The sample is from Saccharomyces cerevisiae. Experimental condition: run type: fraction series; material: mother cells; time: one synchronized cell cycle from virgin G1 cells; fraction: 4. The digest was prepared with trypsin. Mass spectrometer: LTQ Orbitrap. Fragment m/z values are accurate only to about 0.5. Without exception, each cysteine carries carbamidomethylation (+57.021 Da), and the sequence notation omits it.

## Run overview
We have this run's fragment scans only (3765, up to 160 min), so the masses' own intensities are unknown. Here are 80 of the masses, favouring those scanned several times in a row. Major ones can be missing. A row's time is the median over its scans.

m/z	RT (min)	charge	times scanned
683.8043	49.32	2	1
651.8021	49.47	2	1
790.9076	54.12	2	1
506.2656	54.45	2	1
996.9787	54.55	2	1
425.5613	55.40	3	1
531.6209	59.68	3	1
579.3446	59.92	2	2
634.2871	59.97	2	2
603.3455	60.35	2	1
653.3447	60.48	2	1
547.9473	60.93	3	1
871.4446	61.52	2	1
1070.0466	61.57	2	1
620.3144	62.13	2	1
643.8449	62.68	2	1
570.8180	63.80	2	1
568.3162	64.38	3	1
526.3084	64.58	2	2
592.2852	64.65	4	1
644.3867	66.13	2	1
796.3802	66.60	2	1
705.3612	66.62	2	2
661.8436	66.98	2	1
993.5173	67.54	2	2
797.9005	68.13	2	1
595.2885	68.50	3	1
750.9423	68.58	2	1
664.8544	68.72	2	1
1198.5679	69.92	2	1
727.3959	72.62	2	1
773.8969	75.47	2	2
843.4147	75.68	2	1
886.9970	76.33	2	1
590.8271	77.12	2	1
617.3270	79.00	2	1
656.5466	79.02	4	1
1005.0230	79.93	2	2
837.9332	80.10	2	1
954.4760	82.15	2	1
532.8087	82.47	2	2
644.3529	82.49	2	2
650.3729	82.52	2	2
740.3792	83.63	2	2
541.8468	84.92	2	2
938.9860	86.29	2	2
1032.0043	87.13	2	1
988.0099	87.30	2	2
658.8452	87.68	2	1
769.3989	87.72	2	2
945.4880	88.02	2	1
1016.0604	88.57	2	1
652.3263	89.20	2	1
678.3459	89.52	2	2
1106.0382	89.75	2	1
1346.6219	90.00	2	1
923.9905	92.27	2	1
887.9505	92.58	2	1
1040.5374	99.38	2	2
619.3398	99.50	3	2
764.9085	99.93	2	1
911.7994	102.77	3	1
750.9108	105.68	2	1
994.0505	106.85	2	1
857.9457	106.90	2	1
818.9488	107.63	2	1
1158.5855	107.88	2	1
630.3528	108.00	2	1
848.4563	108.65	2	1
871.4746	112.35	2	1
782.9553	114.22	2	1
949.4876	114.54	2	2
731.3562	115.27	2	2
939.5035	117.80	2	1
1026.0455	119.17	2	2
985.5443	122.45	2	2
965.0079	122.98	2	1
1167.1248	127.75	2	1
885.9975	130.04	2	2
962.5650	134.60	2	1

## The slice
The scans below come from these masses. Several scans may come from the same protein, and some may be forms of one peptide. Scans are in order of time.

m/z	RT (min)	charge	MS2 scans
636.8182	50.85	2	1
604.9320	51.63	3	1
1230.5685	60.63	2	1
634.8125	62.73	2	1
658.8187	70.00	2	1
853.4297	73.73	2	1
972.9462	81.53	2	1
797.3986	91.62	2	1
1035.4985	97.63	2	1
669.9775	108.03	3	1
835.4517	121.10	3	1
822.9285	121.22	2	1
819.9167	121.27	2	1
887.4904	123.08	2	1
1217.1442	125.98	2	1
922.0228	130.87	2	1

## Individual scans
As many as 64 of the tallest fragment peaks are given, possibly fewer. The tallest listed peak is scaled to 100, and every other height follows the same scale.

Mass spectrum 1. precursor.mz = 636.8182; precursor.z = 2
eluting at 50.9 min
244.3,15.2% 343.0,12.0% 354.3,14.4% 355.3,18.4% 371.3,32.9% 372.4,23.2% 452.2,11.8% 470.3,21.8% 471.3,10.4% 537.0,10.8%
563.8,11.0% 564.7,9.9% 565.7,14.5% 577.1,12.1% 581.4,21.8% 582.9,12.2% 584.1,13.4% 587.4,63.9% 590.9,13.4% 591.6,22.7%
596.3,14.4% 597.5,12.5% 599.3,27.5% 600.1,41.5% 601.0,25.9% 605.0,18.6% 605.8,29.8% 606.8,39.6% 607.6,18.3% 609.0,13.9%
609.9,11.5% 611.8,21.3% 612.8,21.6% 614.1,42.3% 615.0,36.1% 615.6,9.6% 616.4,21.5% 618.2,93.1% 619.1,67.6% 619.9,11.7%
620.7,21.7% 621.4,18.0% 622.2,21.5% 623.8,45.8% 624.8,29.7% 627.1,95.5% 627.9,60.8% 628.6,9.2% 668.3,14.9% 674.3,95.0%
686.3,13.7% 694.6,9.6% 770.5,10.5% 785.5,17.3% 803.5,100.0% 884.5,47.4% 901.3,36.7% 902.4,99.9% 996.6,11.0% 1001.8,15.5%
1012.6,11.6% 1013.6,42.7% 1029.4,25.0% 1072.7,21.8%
Proposed peptide: CVENGELVQPK
Reliability: 99%
Protein: Histone H1 (HHO1, P53551)
Peak identities: 244.3 = y2; 770.5 = y7; 884.5 = y8; 1013.6 = y9; 901.3 = b8; 1029.4 = b9; 355.3 = y3-NH3; 371.3 = b3-H2O

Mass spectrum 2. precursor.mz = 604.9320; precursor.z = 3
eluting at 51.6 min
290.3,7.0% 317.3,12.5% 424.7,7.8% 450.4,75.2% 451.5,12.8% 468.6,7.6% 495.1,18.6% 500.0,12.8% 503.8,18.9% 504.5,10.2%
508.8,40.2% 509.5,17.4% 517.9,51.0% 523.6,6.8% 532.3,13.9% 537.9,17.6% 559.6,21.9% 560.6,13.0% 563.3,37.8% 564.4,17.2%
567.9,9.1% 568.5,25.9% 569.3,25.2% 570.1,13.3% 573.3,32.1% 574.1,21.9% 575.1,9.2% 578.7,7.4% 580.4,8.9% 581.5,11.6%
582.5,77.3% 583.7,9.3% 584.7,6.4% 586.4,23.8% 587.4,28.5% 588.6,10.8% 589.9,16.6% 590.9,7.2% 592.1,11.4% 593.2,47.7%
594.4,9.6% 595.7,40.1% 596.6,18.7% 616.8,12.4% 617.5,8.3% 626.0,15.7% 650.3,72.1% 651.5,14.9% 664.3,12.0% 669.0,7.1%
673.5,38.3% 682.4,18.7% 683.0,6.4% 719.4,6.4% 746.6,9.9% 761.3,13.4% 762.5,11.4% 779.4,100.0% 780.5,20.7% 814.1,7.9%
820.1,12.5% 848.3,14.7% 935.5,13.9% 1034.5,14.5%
Proposed peptide: SPHPGQDESVESICDR
Reliability: 99%
Protein: Protoporphyrinogen oxidase (HEM14, P40012)
Peak identities: 290.3 = y2; 450.4 = y3; 563.3 = y4; 650.3 = y5; 779.4 = y6; 746.6 = y13^2+; 719.4 = b7; 848.3 = b8; 424.7 = b8^2+; 935.5 = b9; 468.6 = b9^2+; 1034.5 = b10; 517.9 = b10^2+; 582.5 = b11^2+; 626.0 = b12^2+; 682.4 = b13^2+; 820.1 = b15^2+; 761.3 = y6-H2O; 587.4 = b6-NH3; 573.3 = b11-H2O^2+; 673.5 = b13-H2O^2+; 451.5 = y3 isotope; 564.4 = y4 isotope; 651.5 = y5 isotope; 780.5 = y6 isotope

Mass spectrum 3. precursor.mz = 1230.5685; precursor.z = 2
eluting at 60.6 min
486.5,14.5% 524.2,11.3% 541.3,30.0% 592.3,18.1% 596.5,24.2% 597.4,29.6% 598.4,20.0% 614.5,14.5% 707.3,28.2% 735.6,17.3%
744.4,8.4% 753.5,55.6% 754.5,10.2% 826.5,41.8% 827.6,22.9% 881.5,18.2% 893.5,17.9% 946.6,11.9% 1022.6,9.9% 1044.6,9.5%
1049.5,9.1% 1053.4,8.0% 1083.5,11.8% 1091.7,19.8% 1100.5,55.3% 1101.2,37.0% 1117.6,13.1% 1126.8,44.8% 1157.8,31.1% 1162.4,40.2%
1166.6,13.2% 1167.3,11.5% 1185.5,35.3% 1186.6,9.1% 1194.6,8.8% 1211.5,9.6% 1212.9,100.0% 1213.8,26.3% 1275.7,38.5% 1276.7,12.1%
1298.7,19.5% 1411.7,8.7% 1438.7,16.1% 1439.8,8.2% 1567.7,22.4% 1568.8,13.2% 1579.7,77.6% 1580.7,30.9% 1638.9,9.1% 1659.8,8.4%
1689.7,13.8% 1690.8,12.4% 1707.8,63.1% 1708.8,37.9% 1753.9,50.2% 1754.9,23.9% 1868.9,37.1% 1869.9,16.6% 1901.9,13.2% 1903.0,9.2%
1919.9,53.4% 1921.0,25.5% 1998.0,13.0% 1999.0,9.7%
Proposed peptide: HAFANPDKPALIYEADDESDNK
Reliability: 99%
Protein: Acetyl-coenzyme A synthetase 2 (ACS2, P52910)
Peak identities: 592.3 = y5; 707.3 = y6; 893.5 = y8; 1022.6 = y9; 1185.5 = y10; 1411.7 = y12; 1579.7 = y14; 1707.8 = y15; 1919.9 = y17; 1053.4 = y19^2+; 1126.8 = y20^2+; 541.3 = b5; 753.5 = b7; 881.5 = b8; 1049.5 = b10; 1275.7 = b12; 1438.7 = b13; 1567.7 = b14; 1638.9 = b15; 1753.9 = b16; 1868.9 = b17; 1998.0 = b18; 1100.5 = b20^2+; 1157.8 = b21^2+; 1901.9 = y17-H2O; 1117.6 = y20-H2O^2+; 524.2 = b5-NH3; 1162.4 = y21^2+ or b11; 754.5 = b7 isotope; 1186.6 = y10 isotope; 1276.7 = b12 isotope; 1439.8 = b13 isotope; 1568.8 = b14 isotope; 1580.7 = y14 isotope; 1708.8 = y15 isotope; 1754.9 = b16 isotope; 1869.9 = b17 isotope; 1903.0 = y17-H2O isotope; 1921.0 = y17 isotope; 1999.0 = b18 isotope

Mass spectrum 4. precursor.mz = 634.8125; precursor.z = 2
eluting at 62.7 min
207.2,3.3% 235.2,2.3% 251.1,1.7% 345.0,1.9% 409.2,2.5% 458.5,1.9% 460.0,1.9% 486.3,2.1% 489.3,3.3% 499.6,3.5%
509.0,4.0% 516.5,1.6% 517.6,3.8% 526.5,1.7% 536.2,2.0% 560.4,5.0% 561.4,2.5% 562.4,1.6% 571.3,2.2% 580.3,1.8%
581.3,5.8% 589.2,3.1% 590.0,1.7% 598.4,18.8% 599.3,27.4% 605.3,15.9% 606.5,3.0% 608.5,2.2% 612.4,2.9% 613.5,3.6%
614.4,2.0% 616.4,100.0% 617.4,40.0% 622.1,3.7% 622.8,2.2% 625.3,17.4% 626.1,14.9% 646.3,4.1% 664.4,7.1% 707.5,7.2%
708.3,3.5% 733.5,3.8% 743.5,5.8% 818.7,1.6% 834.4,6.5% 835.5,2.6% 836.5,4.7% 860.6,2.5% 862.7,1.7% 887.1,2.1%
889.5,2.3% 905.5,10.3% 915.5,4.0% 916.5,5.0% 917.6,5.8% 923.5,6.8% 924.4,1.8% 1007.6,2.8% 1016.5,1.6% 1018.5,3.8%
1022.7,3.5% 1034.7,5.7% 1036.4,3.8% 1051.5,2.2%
Proposed peptide: SFEATQPVFDK
Reliability: 99%
Protein: Polyphosphatidylinositol phosphatase INP53 (INP53, Q12271)
Peak identities: 409.2 = y3; 605.3 = y5; 834.4 = y7; 905.5 = y8; 1034.7 = y9; 235.2 = b2; 664.4 = b6; 860.6 = b8; 1007.6 = b9; 646.3 = b6-H2O; 743.5 = b7-H2O; 207.2 = a2; 625.3 = prec-H2O^2+; 606.5 = y5 isotope; 835.5 = y7 isotope

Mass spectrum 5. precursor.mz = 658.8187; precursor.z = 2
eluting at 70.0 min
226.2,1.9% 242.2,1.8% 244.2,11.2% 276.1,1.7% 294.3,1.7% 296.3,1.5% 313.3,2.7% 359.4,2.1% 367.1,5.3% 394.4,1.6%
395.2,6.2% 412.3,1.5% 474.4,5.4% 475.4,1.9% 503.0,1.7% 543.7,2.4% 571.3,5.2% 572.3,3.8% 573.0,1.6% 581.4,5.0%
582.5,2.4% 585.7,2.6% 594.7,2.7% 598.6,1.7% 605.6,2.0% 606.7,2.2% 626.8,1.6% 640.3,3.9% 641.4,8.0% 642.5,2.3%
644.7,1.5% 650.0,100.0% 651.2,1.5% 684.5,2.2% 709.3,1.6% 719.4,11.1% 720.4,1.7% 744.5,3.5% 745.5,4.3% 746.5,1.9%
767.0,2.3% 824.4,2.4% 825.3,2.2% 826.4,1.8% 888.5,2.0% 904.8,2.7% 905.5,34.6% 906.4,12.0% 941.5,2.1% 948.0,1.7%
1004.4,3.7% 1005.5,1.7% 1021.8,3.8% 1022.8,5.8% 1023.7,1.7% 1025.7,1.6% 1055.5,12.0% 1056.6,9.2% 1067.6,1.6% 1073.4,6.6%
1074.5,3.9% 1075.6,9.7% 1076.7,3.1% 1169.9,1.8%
Proposed peptide: QIAVWNMDDPK
Reliability: 99%
Protein: Saccharolysin (PRD1, P25375)
Peak identities: 244.2 = y2; 719.4 = y6; 905.5 = y7; 1004.4 = y8; 1075.6 = y9; 313.3 = b3; 395.2 = b4-NH3; 581.4 = b5-NH3; 941.5 = b8-NH3; 1055.5 = b9-H2O; 684.5 = a6; 650.0 = prec-H2O^2+; 582.5 = b5-NH3 isotope; 720.4 = y6 isotope; 906.4 = y7 isotope; 1005.5 = y8 isotope; 1056.6 = b9-H2O isotope; 1076.7 = y9 isotope

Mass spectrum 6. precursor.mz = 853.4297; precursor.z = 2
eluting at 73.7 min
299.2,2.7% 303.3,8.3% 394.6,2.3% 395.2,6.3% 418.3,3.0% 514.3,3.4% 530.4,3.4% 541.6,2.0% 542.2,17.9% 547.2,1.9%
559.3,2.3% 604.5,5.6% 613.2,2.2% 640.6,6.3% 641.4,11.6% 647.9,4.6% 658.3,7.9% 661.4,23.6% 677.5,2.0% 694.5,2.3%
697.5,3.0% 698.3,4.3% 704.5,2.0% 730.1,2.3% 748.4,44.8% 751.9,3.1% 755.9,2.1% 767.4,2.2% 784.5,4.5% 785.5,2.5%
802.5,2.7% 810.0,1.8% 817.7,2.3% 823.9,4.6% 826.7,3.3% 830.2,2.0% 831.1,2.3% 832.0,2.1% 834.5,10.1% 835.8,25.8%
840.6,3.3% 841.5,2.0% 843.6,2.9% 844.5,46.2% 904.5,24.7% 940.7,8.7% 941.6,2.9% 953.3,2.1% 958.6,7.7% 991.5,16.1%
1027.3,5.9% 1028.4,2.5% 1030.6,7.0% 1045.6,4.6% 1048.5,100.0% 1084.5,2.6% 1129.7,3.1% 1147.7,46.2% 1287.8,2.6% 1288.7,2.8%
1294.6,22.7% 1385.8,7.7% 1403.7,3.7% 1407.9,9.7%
Proposed peptide: QGILFVGSGVSGGEDGAR
Reliability: 99%
Protein: 6-phosphogluconate dehydrogenase, decarboxylating 2 (GND2, P53319)
Peak identities: 303.3 = y3; 418.3 = y4; 547.2 = y5; 661.4 = y7; 748.4 = y8; 904.5 = y10; 991.5 = y11; 1048.5 = y12; 1147.7 = y13; 1294.6 = y14; 647.9 = y14^2+; 1407.9 = y15; 299.2 = b3; 559.3 = b5; 802.5 = b8; 958.6 = b10; 1045.6 = b11; 1288.7 = b14; 1403.7 = b15; 530.4 = y5-NH3; 1030.6 = y12-H2O; 395.2 = b4-NH3; 542.2 = b5-NH3; 640.6 = b6-H2O; 641.4 = b6-NH3; 697.5 = b7-H2O; 784.5 = b8-H2O; 940.7 = b10-H2O; 1385.8 = b15-H2O; 844.5 = prec-H2O^2+

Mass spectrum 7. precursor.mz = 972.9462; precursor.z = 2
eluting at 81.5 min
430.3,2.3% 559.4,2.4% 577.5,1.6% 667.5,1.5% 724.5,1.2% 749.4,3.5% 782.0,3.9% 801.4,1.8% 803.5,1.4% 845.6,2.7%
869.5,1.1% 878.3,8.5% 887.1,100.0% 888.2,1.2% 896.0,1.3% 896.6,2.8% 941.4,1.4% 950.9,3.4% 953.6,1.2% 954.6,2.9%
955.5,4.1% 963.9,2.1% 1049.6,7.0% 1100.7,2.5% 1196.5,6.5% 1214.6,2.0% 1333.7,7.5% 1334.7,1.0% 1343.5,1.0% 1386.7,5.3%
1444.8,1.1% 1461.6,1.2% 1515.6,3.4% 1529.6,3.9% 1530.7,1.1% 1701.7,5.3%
Proposed peptide: GDPITQHFGFGNDEWPK
Reliability: 99%
Protein: DNA-directed RNA polymerase I subunit RPA135 (RPA135, P22138)
Peak identities: 430.3 = y3; 559.4 = y4; 845.6 = y7; 1049.6 = y9; 1196.5 = y10; 1333.7 = y11; 782.0 = y13^2+; 887.1 = y15^2+; 749.4 = b7; 896.6 = b8; 953.6 = b9; 1100.7 = b10; 1386.7 = b13; 1515.6 = b14; 1701.7 = b15; 878.3 = y15-H2O^2+ or b8-H2O; 1334.7 = y11 isotope

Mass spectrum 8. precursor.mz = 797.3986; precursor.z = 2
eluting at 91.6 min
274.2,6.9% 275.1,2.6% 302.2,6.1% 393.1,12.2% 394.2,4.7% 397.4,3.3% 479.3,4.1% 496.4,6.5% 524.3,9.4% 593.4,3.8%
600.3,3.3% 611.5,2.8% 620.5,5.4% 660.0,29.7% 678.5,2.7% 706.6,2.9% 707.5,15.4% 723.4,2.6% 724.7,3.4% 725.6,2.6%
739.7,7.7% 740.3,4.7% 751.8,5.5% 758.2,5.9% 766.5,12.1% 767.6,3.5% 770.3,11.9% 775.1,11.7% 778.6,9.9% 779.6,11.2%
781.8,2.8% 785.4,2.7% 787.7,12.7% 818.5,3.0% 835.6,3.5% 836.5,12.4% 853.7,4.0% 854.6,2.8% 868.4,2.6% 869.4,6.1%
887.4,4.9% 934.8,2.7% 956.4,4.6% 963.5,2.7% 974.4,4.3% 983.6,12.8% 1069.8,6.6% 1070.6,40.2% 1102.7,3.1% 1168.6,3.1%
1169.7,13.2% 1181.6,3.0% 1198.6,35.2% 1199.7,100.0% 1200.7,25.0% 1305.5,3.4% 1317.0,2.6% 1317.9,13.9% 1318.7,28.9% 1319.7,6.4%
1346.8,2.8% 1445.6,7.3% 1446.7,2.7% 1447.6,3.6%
Proposed peptide: GYGFVSFESPLDAAK[+6.0201]
Reliability: 99%
Protein: Uncharacterized RNA-binding protein YGR250C (YGR250C, P53316)
Peak identities: 620.5 = y6; 707.5 = y7; 836.5 = y8; 983.6 = y9; 1070.6 = y10; 1169.7 = y11; 524.3 = b5; 611.5 = b6; 887.4 = b8; 974.4 = b9; 818.5 = y8-H2O; 593.4 = b6-H2O; 869.4 = b8-H2O; 397.4 = a4; 496.4 = a5

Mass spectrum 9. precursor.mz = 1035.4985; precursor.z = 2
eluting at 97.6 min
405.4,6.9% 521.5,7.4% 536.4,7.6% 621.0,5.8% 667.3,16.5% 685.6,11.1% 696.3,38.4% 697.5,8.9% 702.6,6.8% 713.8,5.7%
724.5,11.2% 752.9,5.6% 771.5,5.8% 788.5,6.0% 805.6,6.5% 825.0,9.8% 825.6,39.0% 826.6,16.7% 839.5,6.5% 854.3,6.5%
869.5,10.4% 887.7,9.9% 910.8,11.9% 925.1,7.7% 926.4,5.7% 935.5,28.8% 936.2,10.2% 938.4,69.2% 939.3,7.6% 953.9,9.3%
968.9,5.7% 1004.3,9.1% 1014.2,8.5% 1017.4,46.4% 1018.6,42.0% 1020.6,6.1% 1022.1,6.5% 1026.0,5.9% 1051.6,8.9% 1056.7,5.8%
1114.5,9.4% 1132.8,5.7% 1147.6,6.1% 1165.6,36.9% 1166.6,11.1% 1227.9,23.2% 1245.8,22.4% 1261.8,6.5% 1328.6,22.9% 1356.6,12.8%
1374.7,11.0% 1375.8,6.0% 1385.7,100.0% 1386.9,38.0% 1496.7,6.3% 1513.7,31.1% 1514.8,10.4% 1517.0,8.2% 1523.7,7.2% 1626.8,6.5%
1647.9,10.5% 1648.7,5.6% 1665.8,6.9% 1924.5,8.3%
Proposed peptide: VTVGSLQGYNILECMEEK
Reliability: 99%
Protein: ATPase family gene 2 protein (AFG2, P32794)
Peak identities: 405.4 = y3; 536.4 = y4; 696.3 = y5; 825.6 = y6; 938.4 = y7; 1051.6 = y8; 1165.6 = y9; 1328.6 = y10; 1385.7 = y11; 1513.7 = y12; 1626.8 = y13; 935.5 = y16^2+; 685.6 = b7; 1132.8 = b11; 1245.8 = b12; 1374.7 = b13; 1665.8 = b15; 1147.6 = y9-H2O; 1496.7 = y12-NH3; 724.5 = b8-H2O; 887.7 = b9-H2O; 1227.9 = b12-H2O; 1517.0 = b14-H2O; 1647.9 = b15-H2O; 697.5 = y5 isotope; 826.6 = y6 isotope; 939.3 = y7 isotope; 1166.6 = y9 isotope; 1375.8 = b13 isotope; 1386.9 = y11 isotope; 1514.8 = y12 isotope

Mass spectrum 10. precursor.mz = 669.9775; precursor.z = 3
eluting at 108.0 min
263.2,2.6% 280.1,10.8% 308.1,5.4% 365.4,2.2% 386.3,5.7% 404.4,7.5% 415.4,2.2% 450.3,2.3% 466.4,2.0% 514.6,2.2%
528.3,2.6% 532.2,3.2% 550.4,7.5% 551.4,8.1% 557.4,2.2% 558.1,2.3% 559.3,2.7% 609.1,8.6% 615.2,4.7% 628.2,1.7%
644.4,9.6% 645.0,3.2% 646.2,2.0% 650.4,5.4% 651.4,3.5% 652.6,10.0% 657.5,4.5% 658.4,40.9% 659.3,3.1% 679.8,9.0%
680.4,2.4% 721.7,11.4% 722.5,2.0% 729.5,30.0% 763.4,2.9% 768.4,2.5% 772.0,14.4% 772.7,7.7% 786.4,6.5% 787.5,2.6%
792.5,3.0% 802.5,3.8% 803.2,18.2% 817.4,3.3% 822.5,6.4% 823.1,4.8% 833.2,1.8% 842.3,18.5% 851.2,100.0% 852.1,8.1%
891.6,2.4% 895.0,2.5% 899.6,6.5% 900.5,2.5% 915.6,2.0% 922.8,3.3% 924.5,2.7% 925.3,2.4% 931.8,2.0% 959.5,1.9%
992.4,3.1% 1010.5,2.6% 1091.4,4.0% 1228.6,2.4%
Proposed peptide: CFGTTNVDDVIEEIMHK
Reliability: 99%
Protein: Ribosome maturation protein SDO1 (SDO1, Q07953)
Peak identities: 415.4 = y3; 528.3 = y4; 657.5 = y5; 786.4 = y6; 899.6 = y7; 557.4 = y9^2+; 1228.6 = y10; 721.7 = y12^2+; 772.0 = y13^2+; 822.5 = y14^2+; 851.2 = y15^2+; 924.5 = y16^2+; 308.1 = b2; 466.4 = b4; 1010.5 = b9; 768.4 = y6-H2O; 992.4 = b9-H2O; 280.1 = a2; 842.3 = y15-H2O^2+ or y15-NH3^2+; 787.5 = y6 isotope; 900.5 = y7 isotope

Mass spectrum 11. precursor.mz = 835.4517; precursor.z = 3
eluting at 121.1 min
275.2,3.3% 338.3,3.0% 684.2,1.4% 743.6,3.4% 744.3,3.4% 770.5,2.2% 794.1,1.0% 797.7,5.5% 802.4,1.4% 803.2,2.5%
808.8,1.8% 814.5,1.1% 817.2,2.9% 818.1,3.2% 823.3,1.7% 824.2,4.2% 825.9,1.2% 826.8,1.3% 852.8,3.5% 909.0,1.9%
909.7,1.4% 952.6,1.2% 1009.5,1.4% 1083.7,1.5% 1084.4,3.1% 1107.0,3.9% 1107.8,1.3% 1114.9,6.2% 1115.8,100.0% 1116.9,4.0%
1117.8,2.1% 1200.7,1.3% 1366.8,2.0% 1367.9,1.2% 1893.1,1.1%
Proposed peptide: no peptide assigned

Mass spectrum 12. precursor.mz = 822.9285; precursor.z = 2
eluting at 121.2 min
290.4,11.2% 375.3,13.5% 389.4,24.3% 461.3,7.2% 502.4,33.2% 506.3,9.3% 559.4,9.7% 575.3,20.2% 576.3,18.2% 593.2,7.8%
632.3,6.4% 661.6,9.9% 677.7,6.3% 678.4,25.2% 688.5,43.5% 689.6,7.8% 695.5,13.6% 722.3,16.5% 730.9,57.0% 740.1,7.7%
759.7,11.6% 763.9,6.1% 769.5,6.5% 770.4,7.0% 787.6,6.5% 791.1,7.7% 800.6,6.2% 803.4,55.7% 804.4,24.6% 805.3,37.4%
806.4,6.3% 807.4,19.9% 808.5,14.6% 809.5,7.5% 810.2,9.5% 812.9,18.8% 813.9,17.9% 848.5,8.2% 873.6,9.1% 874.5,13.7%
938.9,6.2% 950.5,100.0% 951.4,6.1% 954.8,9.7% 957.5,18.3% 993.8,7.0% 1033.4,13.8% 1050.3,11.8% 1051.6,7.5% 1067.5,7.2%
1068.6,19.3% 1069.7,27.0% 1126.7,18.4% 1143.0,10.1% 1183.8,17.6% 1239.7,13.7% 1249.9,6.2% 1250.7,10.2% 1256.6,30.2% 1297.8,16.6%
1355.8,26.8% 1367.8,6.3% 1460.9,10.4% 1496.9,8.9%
Proposed peptide: AIYNNLFDWIVDR[+6.0201]
Reliability: 99%
Protein: Myosin-3 (MYO3, P36006)
Peak identities: 1069.7 = y8; 1183.8 = y9; 1297.8 = y10; 1460.9 = y11; 730.9 = y11^2+; 787.6 = y12^2+; 1250.7 = b10; 1051.6 = y8-H2O; 559.4 = b5-NH3

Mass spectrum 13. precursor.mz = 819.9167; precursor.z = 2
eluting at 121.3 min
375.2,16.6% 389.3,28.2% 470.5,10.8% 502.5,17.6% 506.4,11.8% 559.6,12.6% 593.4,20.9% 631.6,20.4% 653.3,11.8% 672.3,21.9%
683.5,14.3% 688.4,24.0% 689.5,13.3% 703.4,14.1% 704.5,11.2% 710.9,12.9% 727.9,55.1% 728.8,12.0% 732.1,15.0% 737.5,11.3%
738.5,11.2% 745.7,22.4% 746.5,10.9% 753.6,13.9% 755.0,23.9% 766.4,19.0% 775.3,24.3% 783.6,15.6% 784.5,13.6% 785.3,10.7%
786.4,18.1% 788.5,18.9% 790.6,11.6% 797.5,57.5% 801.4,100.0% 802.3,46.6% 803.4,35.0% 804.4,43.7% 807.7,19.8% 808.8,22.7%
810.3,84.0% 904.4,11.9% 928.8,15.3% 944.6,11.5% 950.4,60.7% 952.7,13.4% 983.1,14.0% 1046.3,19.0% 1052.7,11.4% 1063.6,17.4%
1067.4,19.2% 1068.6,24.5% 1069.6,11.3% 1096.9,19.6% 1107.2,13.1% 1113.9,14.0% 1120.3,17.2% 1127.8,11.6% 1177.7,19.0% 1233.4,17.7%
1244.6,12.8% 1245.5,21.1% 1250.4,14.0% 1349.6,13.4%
Relative to scan 12, the neutral mass is about 6.02 Da lighter. Shifted by that mass, divided by the ion's charge: scan 12's y8 to 1063.6, y9 to 1177.7, y11^2+ to 727.9.
Proposed peptide: AIYNNLFDWIVDR
Reliability: 99%
Protein: Myosin-3 (MYO3, P36006)
Peak identities: 389.3 = y3; 688.4 = y5; 950.4 = y7; 1063.6 = y8; 1177.7 = y9; 727.9 = y11^2+; 786.4 = y6-NH3; 689.5 = y5 isotope

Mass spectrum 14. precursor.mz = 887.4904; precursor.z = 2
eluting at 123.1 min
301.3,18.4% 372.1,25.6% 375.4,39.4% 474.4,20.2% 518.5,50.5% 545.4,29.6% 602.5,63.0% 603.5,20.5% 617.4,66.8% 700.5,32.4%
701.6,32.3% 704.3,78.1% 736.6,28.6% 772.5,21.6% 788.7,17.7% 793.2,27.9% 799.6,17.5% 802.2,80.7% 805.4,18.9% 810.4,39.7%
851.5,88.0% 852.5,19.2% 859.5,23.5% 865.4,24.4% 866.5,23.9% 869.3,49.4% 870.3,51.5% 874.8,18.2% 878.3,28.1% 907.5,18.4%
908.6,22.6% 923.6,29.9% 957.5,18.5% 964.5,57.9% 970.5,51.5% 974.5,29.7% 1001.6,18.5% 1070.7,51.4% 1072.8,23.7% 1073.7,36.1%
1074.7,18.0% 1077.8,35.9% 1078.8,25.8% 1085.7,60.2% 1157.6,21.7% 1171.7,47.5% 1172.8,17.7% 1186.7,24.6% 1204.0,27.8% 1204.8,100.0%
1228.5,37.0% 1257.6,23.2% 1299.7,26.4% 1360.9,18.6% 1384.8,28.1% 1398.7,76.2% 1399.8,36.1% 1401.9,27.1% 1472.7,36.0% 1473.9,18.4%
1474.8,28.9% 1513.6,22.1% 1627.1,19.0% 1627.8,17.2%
Proposed peptide: VNILEQILFSNLENK
Reliability: 99%
Protein: Cruciform cutting endonuclease 1, mitochondrial (CCE1, Q03702)
Peak identities: 617.4 = y5; 704.3 = y6; 851.5 = y7; 964.5 = y8; 1077.8 = y9; 810.4 = b7; 923.6 = b8; 1070.7 = b9; 1157.6 = b10; 1384.8 = b12; 1627.8 = b14; 878.3 = prec-H2O^2+; 852.5 = y7 isotope; 1078.8 = y9 isotope

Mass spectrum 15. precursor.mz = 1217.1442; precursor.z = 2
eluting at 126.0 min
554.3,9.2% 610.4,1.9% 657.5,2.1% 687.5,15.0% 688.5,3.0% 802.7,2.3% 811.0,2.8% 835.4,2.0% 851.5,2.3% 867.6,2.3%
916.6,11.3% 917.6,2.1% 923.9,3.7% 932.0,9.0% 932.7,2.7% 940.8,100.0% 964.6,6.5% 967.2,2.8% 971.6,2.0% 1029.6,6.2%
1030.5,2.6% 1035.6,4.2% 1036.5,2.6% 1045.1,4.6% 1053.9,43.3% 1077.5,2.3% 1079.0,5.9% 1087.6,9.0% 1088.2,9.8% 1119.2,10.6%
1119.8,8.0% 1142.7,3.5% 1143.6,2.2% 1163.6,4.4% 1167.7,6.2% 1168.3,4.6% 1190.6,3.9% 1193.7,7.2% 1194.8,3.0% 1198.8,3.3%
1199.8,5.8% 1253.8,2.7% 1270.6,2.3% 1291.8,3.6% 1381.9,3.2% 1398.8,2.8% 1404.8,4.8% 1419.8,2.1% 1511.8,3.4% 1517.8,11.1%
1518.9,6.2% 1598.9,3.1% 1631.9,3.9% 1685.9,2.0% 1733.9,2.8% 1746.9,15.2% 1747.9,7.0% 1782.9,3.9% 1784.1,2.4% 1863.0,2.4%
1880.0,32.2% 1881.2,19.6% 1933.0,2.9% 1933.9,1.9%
Proposed peptide: VPMPEPPSSLQQLINDWQLIK
Reliability: 99%
Protein: Uncharacterized protein YML079W (YML079W, Q03629)
Peak identities: 687.5 = y5; 916.6 = y7; 1029.6 = y8; 1142.7 = y9; 1398.8 = y11; 1511.8 = y12; 1598.9 = y13; 1685.9 = y14; 1880.0 = y16; 940.8 = y16^2+; 1053.9 = y18^2+; 1119.2 = y19^2+; 1167.7 = y20^2+; 554.3 = b5; 835.4 = b8; 1035.6 = b10; 1163.6 = b11; 1291.8 = b12; 1404.8 = b13; 1517.8 = b14; 1631.9 = b15; 1746.9 = b16; 1933.0 = b17; 1253.8 = y10-NH3; 1863.0 = y16-NH3; 932.0 = y16-H2O^2+ or y16-NH3^2+; 688.5 = y5 isotope; 917.6 = y7 isotope; 1030.5 = y8 isotope; 1036.5 = b10 isotope; 1143.6 = y9 isotope; 1518.9 = b14 isotope; 1747.9 = b16 isotope; 1881.2 = y16 isotope; 1933.9 = b17 isotope

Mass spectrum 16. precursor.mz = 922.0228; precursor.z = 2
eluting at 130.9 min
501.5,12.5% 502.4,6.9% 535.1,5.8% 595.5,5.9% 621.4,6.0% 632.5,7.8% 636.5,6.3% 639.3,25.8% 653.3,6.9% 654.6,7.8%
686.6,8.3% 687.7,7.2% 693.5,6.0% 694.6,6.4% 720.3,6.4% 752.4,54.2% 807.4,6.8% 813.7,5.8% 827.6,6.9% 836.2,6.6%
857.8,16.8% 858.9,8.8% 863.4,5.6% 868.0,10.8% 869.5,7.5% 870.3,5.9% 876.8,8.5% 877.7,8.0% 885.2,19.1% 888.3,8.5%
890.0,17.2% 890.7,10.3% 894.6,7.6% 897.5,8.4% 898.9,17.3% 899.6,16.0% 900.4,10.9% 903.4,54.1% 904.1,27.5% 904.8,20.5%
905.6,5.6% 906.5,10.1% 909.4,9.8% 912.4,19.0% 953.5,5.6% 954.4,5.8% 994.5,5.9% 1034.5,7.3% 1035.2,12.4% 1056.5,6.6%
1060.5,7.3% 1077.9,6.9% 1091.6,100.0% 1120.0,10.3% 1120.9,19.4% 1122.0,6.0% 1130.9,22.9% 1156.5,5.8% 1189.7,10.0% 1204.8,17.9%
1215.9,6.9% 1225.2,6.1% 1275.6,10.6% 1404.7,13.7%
Proposed peptide: VILIEALPNILNMFDK
Reliability: 90%
Protein: External NADH-ubiquinone oxidoreductase 2, mitochondrial (NDE2, Q07500)
Peak identities: 994.5 = y8; 1091.6 = y9; 1204.8 = y10; 1275.6 = y11; 1404.7 = y12; 639.3 = b6; 752.4 = b7; 1189.7 = b11; 621.4 = b6-H2O

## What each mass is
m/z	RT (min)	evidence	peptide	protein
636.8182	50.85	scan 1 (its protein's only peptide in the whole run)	CVENGELVQPK	HHO1 (rests on one peptide)
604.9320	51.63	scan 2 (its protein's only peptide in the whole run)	SPHPGQDESVESICDR	HEM14 (rests on one peptide)
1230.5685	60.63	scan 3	HAFANPDKPALIYEADDESDNK	ACS2
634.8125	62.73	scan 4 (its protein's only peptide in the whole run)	SFEATQPVFDK	INP53 (rests on one peptide)
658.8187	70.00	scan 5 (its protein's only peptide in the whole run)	QIAVWNMDDPK	PRD1 (rests on one peptide)
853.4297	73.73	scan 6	QGILFVGSGVSGGEDGAR	GND2
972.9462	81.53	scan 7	GDPITQHFGFGNDEWPK	RPA135
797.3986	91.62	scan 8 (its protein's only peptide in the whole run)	GYGFVSFESPLDAAK[+6.0201]	YGR250C (rests on one peptide)
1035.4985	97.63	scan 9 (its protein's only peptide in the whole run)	VTVGSLQGYNILECMEEK	AFG2 (rests on one peptide)
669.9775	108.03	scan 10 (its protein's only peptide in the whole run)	CFGTTNVDDVIEEIMHK	SDO1 (rests on one peptide)
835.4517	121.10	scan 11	unknown	-
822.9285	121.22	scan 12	AIYNNLFDWIVDR[+6.0201]	MYO3
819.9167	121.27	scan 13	AIYNNLFDWIVDR	MYO3
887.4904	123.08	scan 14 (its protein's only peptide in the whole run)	VNILEQILFSNLENK	CCE1 (rests on one peptide)
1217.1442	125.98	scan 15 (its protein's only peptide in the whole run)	VPMPEPPSSLQQLINDWQLIK	YML079W (rests on one peptide)
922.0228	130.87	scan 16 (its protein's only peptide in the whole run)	VILIEALPNILNMFDK	NDE2 (rests on one peptide)